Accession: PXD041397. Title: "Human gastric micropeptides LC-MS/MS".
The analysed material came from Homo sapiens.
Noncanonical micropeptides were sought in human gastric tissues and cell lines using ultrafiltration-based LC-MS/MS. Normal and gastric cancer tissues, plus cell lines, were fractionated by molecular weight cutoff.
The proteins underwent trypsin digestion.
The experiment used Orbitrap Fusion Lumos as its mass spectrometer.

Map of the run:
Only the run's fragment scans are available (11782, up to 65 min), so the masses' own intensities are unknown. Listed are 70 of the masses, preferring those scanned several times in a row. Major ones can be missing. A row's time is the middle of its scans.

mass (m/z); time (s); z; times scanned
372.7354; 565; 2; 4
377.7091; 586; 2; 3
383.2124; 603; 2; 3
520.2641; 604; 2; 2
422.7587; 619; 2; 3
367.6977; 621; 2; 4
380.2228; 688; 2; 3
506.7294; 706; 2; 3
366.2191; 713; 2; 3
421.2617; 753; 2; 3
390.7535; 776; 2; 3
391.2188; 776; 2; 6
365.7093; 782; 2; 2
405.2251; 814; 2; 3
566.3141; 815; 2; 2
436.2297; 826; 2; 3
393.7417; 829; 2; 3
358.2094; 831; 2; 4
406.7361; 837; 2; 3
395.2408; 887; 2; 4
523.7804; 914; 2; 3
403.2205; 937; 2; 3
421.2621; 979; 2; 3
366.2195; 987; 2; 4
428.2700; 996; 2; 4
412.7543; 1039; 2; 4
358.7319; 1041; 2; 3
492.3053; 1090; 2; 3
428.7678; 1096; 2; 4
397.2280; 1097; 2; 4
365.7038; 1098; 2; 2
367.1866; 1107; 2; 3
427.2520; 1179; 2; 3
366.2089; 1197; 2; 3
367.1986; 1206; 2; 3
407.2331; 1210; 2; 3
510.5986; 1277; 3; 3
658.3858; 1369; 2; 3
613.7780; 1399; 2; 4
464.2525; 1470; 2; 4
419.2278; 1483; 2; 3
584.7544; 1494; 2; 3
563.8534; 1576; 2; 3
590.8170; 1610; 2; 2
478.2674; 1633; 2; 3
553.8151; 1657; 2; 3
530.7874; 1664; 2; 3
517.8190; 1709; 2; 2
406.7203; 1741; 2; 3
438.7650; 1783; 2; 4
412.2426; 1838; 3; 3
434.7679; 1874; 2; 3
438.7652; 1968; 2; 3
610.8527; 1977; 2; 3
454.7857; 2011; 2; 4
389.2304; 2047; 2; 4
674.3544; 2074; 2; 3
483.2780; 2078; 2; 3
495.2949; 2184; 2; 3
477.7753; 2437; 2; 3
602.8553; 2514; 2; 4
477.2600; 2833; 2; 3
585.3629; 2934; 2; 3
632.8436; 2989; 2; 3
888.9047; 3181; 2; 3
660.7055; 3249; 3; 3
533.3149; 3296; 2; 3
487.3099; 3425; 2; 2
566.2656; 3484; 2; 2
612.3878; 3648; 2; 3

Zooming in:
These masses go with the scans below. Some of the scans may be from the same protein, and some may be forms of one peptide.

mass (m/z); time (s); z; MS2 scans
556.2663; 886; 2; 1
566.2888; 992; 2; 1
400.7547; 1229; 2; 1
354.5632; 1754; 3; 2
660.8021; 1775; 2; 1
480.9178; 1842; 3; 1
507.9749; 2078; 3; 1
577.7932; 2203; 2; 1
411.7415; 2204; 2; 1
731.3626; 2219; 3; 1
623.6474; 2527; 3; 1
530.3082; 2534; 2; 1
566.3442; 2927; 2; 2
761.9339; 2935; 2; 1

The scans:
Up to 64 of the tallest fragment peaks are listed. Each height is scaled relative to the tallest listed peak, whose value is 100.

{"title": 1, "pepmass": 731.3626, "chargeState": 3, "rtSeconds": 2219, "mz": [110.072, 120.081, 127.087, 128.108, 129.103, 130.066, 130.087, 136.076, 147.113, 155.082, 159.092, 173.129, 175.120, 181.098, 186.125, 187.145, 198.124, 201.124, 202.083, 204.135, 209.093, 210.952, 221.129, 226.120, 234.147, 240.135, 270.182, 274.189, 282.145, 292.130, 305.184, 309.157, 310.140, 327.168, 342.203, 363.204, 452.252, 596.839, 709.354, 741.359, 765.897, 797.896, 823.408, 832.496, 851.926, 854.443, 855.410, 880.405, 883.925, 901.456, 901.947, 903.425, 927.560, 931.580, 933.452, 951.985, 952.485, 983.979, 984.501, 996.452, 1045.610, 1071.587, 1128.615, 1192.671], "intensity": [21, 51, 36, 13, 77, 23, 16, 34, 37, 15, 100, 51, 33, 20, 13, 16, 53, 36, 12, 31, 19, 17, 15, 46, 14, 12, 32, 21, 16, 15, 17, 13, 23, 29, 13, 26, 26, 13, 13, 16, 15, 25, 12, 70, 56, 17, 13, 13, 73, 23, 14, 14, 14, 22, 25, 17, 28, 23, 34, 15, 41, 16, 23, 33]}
Fragment assignments:
mz,ion
147.113,y1 +K
204.135,y2 +G
305.184,y3 +T
452.252,y4 +F
741.359,y13++
797.896,y14++ +I
855.410,y15++ +D
883.925,y16++ +G
933.452,y17++ +V
983.979,y18++ +T
155.082,b1 +[Delta:H(2)C(2)]-Q
226.120,b2 +A
327.168,b3 +T
129.103,y1-H2O
130.087,y1-NH3
186.125,y2-H2O
709.354,y13-CH4SO++
765.897,y14-CH4SO++
851.926,y16-CH4SO++
901.456,y17-CH4SO++
951.985,y18-CH4SO++
209.093,b2-NH3
309.157,b3-H2O
310.140,b3-NH3
127.087,a1
198.124,a2
120.081,F immonium
952.485,y18-CH4SO++ M+1
Peptide call: [Delta:H(2)C(2)]-QATVGDINTERPGM[Oxidation]LDFTGK - likely / [Delta:H(2)C(2)]-QATVGDINTERP[Oxidation]GMLDFTGK - long shot
Positional isomers that this scan does not fully resolve.

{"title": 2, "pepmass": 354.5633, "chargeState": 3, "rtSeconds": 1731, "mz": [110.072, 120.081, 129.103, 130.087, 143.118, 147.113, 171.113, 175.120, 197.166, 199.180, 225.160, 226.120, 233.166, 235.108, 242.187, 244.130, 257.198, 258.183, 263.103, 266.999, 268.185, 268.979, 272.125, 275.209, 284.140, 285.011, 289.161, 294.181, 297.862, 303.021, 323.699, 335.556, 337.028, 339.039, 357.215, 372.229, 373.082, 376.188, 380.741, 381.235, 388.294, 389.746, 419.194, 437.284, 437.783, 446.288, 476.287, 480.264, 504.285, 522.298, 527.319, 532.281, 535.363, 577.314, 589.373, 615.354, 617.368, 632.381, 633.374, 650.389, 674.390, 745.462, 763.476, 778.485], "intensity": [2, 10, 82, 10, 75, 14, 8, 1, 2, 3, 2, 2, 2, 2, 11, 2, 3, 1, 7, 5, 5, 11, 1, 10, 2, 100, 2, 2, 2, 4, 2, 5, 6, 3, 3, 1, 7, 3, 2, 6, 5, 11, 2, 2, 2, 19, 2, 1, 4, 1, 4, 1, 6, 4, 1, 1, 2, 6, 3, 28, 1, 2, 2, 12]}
Fragment assignments:
mz,ion
147.113,y1 +K
275.209,y2 +K
388.294,y3 +L
535.363,y4 +F
268.185,y4++
650.389,y5 +D
778.485,y6 +K
389.746,y6++
446.288,y7++ +L
297.862,y7+++
335.556,y8+++ +L
171.113,b2 +GL
527.319,b5 +LKD
674.390,b6 +F
129.103,y1-H2O
130.087,y1-NH3
257.198,y2-H2O
258.183,y2-NH3
632.381,y5-H2O
380.741,y6-H2O++
381.235,y6-NH3++
437.284,y7-H2O++
143.118,a2
235.108,internal DF-CO
242.187,internal LK
244.130,internal KD
263.103,internal DF
357.215,internal LKD
376.188,internal DFL
504.285,internal LKDF
120.081,F immonium
Peptide call: GLLKDFLKK - near certain

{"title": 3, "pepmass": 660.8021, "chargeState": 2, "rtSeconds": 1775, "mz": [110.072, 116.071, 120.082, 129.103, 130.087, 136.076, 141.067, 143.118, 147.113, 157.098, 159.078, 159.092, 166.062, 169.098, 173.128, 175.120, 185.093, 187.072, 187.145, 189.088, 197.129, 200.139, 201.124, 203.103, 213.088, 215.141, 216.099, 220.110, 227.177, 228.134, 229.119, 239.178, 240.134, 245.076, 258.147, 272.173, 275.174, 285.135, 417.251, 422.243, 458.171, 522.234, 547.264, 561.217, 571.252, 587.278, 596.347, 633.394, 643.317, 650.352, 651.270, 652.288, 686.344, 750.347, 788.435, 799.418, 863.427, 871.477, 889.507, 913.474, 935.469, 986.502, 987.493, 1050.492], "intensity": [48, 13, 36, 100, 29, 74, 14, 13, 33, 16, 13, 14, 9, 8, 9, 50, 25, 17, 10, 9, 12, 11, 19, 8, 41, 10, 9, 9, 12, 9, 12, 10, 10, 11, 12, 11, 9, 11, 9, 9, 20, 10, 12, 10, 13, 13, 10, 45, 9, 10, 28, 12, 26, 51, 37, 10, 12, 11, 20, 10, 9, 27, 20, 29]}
Fragment assignments:
mz,ion
175.120,y1 +R
522.234,y4 +AM[Oxidation]E
651.270,y5 +E
750.347,y6 +V
863.427,y7 +I
213.088,b2 +[Delta:H(2)C(2)]-EG
458.171,b4 +MN
571.252,b5 +I
587.278,y5-CH4SO
686.344,y6-CH4SO
913.474,y8-CH4SO
185.093,a2
652.288,prec-NH3++
Peptide call: [Delta:H(2)C(2)]-EGMNIVEAM[Oxidation]ER - very likely

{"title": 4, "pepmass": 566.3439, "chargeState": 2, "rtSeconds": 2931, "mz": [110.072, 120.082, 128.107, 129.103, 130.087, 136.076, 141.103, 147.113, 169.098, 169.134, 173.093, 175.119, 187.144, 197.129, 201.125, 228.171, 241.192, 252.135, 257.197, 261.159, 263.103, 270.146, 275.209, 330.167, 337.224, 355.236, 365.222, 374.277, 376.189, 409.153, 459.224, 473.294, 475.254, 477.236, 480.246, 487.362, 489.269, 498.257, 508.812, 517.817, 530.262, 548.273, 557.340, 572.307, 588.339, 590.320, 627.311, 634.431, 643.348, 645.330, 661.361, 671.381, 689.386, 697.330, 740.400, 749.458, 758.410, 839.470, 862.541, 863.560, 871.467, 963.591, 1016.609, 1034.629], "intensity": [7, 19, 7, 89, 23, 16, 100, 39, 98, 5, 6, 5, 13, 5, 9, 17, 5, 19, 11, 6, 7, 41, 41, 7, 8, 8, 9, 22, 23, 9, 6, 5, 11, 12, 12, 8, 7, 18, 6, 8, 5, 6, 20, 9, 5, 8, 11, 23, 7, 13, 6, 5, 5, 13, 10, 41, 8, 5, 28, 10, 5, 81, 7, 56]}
Fragment assignments:
mz,ion
147.113,y1 +K
275.209,y2 +K
374.277,y3 +V
487.362,y4 +I
634.431,y5 +F
749.458,y6 +D
862.541,y7 +I
963.591,y8 +T
1034.629,y9 +A
517.817,y9++
169.098,b2 +PA
270.146,b3 +T
498.257,b5 +ID
645.330,b6 +F
758.410,b7 +I
129.103,y1-H2O
130.087,y1-NH3
257.197,y2-H2O
473.294,y8-H2O++
1016.609,y9-H2O
508.812,y9-H2O++
252.135,b3-H2O
365.222,b4-H2O
480.246,b5-H2O
627.311,b6-H2O
740.400,b7-H2O
839.470,b8-H2O
141.103,a2
557.340,prec-H2O++
173.093,internal AT
228.171,internal VK
261.159,internal FI
263.103,internal DF
330.167,internal TID
376.189,internal IDF
475.254,internal DFIV
477.236,internal TIDF
489.269,internal IDFI
120.082,F immonium
Peptide call: PATIDFIVKK - near certain

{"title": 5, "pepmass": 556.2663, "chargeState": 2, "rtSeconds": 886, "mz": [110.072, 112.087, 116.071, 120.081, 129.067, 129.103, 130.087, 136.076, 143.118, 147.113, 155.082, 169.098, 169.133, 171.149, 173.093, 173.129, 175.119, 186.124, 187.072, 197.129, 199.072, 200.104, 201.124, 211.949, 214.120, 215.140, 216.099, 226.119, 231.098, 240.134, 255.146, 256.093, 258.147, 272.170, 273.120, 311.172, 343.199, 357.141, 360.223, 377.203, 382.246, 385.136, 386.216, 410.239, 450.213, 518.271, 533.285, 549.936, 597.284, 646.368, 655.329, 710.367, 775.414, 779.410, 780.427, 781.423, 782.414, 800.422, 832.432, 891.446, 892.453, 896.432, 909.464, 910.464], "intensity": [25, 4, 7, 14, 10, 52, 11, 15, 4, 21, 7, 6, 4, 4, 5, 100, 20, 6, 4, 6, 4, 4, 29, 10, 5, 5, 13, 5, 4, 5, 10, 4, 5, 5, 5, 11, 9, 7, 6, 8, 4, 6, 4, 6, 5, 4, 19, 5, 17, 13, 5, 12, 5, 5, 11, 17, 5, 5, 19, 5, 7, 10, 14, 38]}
Fragment assignments:
mz,ion
175.119,y1 +R
450.213,y3 +QM[Oxidation]
597.284,y4 +F
710.367,y5 +I
896.432,y7 +GE
216.099,b2 +TN
273.120,b3 +G
386.216,y3-CH4SO
533.285,y4-CH4SO
646.368,y5-CH4SO
775.414,y6-CH4SO
832.432,y7-CH4SO
199.072,b2-NH3
256.093,b3-NH3
385.136,b4-NH3
112.087,R-NH3 immonium
120.081,F immonium
Peptide call: TNGEIFQM[Oxidation]R - near certain

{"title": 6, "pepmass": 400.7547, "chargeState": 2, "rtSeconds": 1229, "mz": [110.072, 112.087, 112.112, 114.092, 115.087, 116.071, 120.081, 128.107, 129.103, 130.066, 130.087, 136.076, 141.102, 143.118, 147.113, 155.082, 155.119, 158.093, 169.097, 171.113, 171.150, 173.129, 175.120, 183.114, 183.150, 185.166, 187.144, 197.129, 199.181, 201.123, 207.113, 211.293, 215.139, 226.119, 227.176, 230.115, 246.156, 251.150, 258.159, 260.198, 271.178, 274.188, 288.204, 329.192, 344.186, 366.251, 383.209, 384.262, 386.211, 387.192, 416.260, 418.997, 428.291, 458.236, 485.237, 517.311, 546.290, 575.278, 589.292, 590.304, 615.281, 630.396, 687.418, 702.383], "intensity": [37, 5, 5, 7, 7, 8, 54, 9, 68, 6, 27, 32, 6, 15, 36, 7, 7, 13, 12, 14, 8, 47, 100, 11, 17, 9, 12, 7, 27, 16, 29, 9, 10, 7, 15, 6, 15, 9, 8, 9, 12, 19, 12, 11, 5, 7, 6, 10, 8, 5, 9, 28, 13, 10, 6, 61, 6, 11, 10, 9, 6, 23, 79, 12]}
Fragment assignments:
mz,ion
175.120,y1 +R
288.204,y2 +L
416.260,y3 +Q
517.311,y4 +T
630.396,y5 +I
687.418,y6 +G
171.113,b2 +LG
158.093,y1-NH3
271.178,y2-NH3
143.118,a2
112.087,R-NH3 immonium
Peptide call: LGITQLR - very likely

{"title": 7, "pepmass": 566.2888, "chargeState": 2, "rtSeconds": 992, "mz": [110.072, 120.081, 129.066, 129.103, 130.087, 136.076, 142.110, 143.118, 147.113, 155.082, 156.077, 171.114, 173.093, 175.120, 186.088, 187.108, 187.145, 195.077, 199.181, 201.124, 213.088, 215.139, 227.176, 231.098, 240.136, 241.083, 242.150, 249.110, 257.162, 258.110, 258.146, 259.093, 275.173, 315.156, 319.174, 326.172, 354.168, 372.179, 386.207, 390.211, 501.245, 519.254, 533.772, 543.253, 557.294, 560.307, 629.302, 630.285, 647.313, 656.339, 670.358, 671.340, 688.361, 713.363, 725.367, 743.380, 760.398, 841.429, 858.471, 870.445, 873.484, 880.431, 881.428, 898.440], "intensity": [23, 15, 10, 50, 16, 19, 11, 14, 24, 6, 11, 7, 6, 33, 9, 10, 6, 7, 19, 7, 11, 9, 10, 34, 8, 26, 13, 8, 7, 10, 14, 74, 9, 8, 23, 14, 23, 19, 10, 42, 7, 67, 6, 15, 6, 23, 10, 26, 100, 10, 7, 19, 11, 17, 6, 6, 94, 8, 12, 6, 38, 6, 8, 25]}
Fragment assignments:
mz,ion
175.120,y1 +R
390.211,y3 +QS
760.398,y6 +QEI
873.484,y7 +I
259.093,b2 +EE
372.179,b3 +I
241.083,b2-H2O
354.168,b3-H2O
231.098,a2
Peptide call: EEIQEIQSR - likely / EEIQIEQSR - long shot
These differ by one swap of neighbours.

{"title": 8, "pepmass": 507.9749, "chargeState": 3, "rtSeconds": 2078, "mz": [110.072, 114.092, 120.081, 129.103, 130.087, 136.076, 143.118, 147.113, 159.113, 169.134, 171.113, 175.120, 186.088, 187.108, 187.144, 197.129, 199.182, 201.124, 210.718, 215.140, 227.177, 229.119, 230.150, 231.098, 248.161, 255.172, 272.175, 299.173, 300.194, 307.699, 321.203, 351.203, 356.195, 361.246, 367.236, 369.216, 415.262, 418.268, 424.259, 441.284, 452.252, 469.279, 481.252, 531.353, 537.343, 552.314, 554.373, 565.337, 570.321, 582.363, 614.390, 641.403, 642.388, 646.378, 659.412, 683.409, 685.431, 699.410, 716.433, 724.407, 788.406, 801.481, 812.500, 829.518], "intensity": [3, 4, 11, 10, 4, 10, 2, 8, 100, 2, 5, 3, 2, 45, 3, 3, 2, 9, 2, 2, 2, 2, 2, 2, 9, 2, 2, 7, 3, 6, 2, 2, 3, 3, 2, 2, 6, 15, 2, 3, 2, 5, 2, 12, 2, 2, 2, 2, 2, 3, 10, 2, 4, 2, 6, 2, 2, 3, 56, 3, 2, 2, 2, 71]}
Fragment assignments:
mz,ion
147.113,y1 +K
418.268,y4 +ATV
614.390,y6 +PV
307.699,y6++
685.431,y7 +A
724.407,b6
129.103,y1-H2O
130.087,y1-NH3
201.124,y4-NH3++
120.081,F immonium
136.076,Y immonium
Peptide call: IKTFYALAPVATVK - very likely

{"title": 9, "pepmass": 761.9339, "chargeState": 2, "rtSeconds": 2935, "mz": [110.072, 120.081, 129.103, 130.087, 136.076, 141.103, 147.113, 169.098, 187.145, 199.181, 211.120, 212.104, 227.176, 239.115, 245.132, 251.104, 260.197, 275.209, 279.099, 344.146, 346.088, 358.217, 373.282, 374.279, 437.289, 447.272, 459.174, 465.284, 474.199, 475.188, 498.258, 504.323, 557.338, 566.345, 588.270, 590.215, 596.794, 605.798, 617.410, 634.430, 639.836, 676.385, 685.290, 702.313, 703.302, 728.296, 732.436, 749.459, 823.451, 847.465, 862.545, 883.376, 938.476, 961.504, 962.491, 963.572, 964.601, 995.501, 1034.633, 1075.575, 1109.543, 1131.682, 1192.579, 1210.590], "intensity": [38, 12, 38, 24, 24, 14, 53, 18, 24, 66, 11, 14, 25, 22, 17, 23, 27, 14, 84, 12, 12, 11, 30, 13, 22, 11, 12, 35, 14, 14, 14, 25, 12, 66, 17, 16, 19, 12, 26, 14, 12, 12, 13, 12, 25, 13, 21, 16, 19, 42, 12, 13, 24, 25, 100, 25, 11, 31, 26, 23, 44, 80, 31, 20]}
Relative to scan 4, this peptide measures about 391.18 Da heavier. The peaks in common include scan 4's y1, y2, y3, y5, y6, y7 and y9.
Fragment assignments:
mz,ion
147.113,y1 +K
275.209,y2 +K
374.279,y3 +V
634.430,y5 +FI
749.459,y6 +D
862.545,y7 +I
1034.633,y9 +AT
1131.682,y10 +P
566.345,y10++
279.099,b2 +YD
129.103,y1-H2O
130.087,y1-NH3
617.410,y5-NH3
732.436,y6-NH3
557.338,y10-H2O++
251.104,a2
498.258,internal PATID
120.081,F immonium
136.076,Y immonium
Peptide call: YDLPATIDFIVKK - near certain

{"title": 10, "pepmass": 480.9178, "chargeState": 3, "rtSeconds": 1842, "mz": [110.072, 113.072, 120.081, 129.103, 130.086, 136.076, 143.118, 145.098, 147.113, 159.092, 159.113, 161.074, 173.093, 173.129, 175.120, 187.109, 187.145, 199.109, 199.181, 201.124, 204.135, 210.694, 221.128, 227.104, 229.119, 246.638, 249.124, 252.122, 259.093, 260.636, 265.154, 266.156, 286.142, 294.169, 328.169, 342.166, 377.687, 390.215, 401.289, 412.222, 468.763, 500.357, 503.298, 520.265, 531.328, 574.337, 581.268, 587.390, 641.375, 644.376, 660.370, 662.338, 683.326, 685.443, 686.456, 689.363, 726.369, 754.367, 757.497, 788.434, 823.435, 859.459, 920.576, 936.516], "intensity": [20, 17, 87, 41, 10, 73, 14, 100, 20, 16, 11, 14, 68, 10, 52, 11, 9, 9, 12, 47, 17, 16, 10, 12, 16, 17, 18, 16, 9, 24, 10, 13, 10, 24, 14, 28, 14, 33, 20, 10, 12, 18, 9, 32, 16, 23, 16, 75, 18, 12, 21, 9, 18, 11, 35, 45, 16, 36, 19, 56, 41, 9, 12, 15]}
Fragment assignments:
mz,ion
175.120,y1 +R
531.328,y4 +KLD
660.370,y5 +E
823.435,y6 +Y
412.222,y6++
936.516,y7 +L
468.763,y7++
229.119,b2 +VE
662.338,y10-H2O++
201.124,a2
120.081,F immonium
136.076,Y immonium
Peptide call: VEEFLYEKLDR - near certain
Further peaks fit a co-eluting peptide: RHPEYAVSVLLR/3 at m/z 480.61, with b2 294.169, y3 401.289, y4 500.357, b4 520.265, y5 587.390, b5 683.326, y6 686.456, b6 754.367, y7 757.497

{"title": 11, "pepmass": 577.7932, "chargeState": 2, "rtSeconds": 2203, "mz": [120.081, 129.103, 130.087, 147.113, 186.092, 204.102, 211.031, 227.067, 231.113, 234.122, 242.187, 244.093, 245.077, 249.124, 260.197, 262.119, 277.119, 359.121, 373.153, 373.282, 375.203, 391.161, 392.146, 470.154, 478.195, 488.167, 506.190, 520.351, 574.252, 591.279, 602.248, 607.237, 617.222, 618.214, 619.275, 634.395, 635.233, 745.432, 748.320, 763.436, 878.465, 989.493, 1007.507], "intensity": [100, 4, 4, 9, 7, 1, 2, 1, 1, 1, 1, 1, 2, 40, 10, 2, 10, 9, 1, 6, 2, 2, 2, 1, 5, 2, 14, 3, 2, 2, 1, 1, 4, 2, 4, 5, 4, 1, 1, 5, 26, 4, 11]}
Fragment assignments:
mz,ion
147.113,y1 +K
260.197,y2 +L
373.282,y3 +I
520.351,y4 +F
634.395,y5 +N
763.436,y6 +E
878.465,y7 +D
1007.507,y8 +E
277.119,b2 +FE
392.146,b3 +D
635.233,b5 +EN
129.103,y1-H2O
130.087,y1-NH3
242.187,y2-H2O
745.432,y6-H2O
989.493,y8-H2O
617.222,b5-H2O
249.124,a2
607.237,a5
227.067,internal ED-H2O
234.122,internal NF-CO
244.093,internal EN
245.077,internal ED
262.119,internal NF
359.121,internal DEN
373.153,internal ENF-H2O
375.203,internal NFI
391.161,internal ENF
488.167,internal EDEN
506.190,internal DENF
120.081,F immonium
Peptide call: FEDENFILK - near certain

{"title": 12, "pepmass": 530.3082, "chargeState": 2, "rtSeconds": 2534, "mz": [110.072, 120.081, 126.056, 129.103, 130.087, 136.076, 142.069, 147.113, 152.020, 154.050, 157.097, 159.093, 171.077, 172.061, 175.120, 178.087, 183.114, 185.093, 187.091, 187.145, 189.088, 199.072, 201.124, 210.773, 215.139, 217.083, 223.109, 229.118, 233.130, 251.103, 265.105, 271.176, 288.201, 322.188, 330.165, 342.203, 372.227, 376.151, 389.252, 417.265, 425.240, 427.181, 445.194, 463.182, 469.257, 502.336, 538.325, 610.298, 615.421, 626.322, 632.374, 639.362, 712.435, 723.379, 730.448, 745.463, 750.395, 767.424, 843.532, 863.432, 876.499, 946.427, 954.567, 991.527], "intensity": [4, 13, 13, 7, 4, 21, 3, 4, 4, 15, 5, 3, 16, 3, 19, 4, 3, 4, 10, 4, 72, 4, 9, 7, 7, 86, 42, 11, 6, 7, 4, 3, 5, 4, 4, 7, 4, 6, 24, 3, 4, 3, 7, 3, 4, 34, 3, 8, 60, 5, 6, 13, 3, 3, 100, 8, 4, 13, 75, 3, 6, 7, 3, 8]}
Fragment assignments:
mz,ion
175.120,y1 +R
288.201,y2 +I
389.252,y3 +T
502.336,y4 +L
615.421,y5 +L
730.448,y6 +D
843.532,y7 +I
217.083,b2 +SE
330.165,b3 +I
445.194,b4 +D
271.176,y2-NH3
372.227,y3-NH3
712.435,y6-H2O
954.567,y8-H2O
199.072,b2-H2O
427.181,b4-H2O
189.088,a2
187.145,internal LT-CO
201.124,internal ID-CO
215.139,internal LT
229.118,internal ID
342.203,internal IDL
Peptide call: SEIDLLTIR - near certain

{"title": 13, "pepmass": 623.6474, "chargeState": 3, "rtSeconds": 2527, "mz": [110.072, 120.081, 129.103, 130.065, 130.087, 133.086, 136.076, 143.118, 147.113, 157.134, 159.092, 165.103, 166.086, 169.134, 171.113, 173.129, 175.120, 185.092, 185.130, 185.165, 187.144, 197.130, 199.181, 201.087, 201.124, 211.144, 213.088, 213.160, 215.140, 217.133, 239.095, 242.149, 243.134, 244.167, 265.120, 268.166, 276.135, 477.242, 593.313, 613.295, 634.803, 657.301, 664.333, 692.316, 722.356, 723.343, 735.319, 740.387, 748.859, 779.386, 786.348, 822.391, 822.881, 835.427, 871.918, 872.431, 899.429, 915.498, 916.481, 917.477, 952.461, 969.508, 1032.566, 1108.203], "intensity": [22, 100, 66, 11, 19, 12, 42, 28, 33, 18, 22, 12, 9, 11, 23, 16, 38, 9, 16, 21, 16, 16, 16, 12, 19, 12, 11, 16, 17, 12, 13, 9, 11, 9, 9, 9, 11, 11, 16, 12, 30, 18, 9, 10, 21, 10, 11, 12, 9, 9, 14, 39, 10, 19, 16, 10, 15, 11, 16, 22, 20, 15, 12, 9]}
Fragment assignments:
mz,ion
175.120,y1 +R
657.301,y5
786.348,y6 +E
899.429,y7 +I
171.113,b2 +AV
242.149,b3 +A
613.295,b6 +ENQ
835.427,y7-CH4SO
143.118,a2
120.081,F immonium
136.076,Y immonium
Peptide call: AVAENQPFLIEAM[Oxidation]TYR - very likely

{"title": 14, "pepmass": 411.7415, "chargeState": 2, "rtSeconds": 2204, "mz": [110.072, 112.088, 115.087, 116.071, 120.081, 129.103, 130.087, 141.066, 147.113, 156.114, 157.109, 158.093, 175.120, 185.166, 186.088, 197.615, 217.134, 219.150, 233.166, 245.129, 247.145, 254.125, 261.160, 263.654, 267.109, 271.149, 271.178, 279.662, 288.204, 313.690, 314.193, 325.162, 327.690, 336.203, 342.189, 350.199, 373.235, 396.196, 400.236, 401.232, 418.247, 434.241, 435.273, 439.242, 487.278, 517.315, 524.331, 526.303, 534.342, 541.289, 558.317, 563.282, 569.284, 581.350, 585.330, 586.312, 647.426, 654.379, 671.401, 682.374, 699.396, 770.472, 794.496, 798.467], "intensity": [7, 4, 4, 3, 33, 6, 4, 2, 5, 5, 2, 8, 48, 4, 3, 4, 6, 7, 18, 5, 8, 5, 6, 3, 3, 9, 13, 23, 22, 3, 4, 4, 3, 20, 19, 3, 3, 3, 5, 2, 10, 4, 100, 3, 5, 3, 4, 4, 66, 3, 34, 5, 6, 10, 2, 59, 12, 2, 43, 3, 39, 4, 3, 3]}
Fragment assignments:
mz,ion
147.113,y1 +K
271.178,b3 +KAA
563.282,b5 +EY
129.103,y1-H2O
130.087,y1-NH3
Peptide call: KAAEYLK - likely

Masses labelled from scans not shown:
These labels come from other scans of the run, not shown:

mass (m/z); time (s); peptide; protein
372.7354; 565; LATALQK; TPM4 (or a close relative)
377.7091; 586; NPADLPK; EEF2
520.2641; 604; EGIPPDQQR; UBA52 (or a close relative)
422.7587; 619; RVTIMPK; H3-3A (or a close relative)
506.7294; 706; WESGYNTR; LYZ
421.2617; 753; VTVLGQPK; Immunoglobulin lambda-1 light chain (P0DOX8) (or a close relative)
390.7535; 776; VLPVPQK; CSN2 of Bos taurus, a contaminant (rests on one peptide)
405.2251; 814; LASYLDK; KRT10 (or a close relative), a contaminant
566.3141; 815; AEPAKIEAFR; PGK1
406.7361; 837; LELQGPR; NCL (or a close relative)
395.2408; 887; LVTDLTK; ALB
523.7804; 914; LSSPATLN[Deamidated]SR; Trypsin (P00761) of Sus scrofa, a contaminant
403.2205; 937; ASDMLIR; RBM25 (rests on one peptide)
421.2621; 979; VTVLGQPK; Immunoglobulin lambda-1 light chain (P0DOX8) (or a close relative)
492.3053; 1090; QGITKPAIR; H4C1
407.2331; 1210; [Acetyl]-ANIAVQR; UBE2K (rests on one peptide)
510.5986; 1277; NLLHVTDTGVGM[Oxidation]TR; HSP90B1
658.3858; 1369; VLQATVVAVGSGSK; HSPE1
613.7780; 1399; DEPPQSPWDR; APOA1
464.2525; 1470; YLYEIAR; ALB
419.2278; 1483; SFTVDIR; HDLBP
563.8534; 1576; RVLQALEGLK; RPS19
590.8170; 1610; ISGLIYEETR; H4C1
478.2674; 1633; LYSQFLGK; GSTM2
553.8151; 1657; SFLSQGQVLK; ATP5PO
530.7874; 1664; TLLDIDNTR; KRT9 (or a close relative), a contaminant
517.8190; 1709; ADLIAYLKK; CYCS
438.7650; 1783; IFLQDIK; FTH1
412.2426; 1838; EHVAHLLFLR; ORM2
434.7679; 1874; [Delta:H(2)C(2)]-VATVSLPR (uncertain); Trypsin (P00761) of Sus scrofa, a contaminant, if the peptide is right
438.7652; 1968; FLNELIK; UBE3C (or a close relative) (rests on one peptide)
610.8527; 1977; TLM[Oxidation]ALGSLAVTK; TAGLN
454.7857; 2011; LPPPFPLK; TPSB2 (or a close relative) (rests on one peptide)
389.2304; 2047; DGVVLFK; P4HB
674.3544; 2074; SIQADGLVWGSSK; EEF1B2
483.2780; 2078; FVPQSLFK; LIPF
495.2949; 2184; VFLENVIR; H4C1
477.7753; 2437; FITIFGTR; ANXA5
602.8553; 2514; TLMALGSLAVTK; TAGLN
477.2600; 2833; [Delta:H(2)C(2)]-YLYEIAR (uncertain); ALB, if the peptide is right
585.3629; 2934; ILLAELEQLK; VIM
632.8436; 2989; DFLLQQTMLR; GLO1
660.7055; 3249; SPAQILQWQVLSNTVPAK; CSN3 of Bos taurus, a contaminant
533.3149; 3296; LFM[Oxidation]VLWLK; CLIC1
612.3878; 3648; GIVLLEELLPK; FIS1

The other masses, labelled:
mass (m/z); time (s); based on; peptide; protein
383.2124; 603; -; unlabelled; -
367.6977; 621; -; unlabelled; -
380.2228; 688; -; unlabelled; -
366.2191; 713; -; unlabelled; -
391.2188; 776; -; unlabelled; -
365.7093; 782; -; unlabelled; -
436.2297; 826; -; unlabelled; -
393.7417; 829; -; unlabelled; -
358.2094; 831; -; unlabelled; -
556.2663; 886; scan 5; TNGEIFQM[Oxidation]R; ANXA10
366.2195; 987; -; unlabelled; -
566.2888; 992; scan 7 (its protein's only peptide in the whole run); EEIQEIQSR (uncertain); TRIM10, if the peptide is right (rests on one peptide)
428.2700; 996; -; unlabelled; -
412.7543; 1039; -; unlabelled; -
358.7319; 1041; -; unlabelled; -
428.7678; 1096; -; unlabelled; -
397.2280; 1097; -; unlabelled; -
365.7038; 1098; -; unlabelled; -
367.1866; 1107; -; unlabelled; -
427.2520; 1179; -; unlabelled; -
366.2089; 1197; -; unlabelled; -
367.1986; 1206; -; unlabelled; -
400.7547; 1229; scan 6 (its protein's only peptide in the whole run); LGITQLR; FARSA (rests on one peptide)
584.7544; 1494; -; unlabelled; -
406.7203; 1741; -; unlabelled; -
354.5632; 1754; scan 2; GLLKDFLKK; PGA3 (or a close relative)
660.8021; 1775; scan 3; [Delta:H(2)C(2)]-EGMNIVEAM[Oxidation]ER; PPIA
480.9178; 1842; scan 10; VEEFLYEKLDR; SH3GLB2
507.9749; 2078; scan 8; IKTFYALAPVATVK; LIPF
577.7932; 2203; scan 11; FEDENFILK; PPIA
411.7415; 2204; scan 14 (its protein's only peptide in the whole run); KAAEYLK (uncertain); SNX15, if the peptide is right (rests on one peptide)
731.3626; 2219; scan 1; [Delta:H(2)C(2)]-QATVGDINTERPGM[Oxidation]LDFTGK (site uncertain); DBI
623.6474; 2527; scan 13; AVAENQPFLIEAM[Oxidation]TYR; BCKDHA
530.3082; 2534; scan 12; SEIDLLTIR; ANXA10
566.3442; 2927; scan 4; PATIDFIVKK; LIPF
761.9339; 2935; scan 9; YDLPATIDFIVKK; LIPF
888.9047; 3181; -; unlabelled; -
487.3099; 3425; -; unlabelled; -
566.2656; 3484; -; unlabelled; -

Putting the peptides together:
- Scans 3 and 11: 2 peptides of Peptidyl-prolyl cis-trans isomerase A (PPIA, P62937). These scans cover residues 83-91 and 134-144 of its 165 residues.
- Scans 4, 8 and 9: 3 peptides of Gastric triacylglycerol lipase (LIPF, P07098). These scans cover residues 148-160 and 192-205 of its 398 residues.
- Scans 5 and 12: 2 peptides of Annexin A10 (ANXA10, Q9UJ72). These scans cover residues 120-128 and 278-286 of its 324 residues.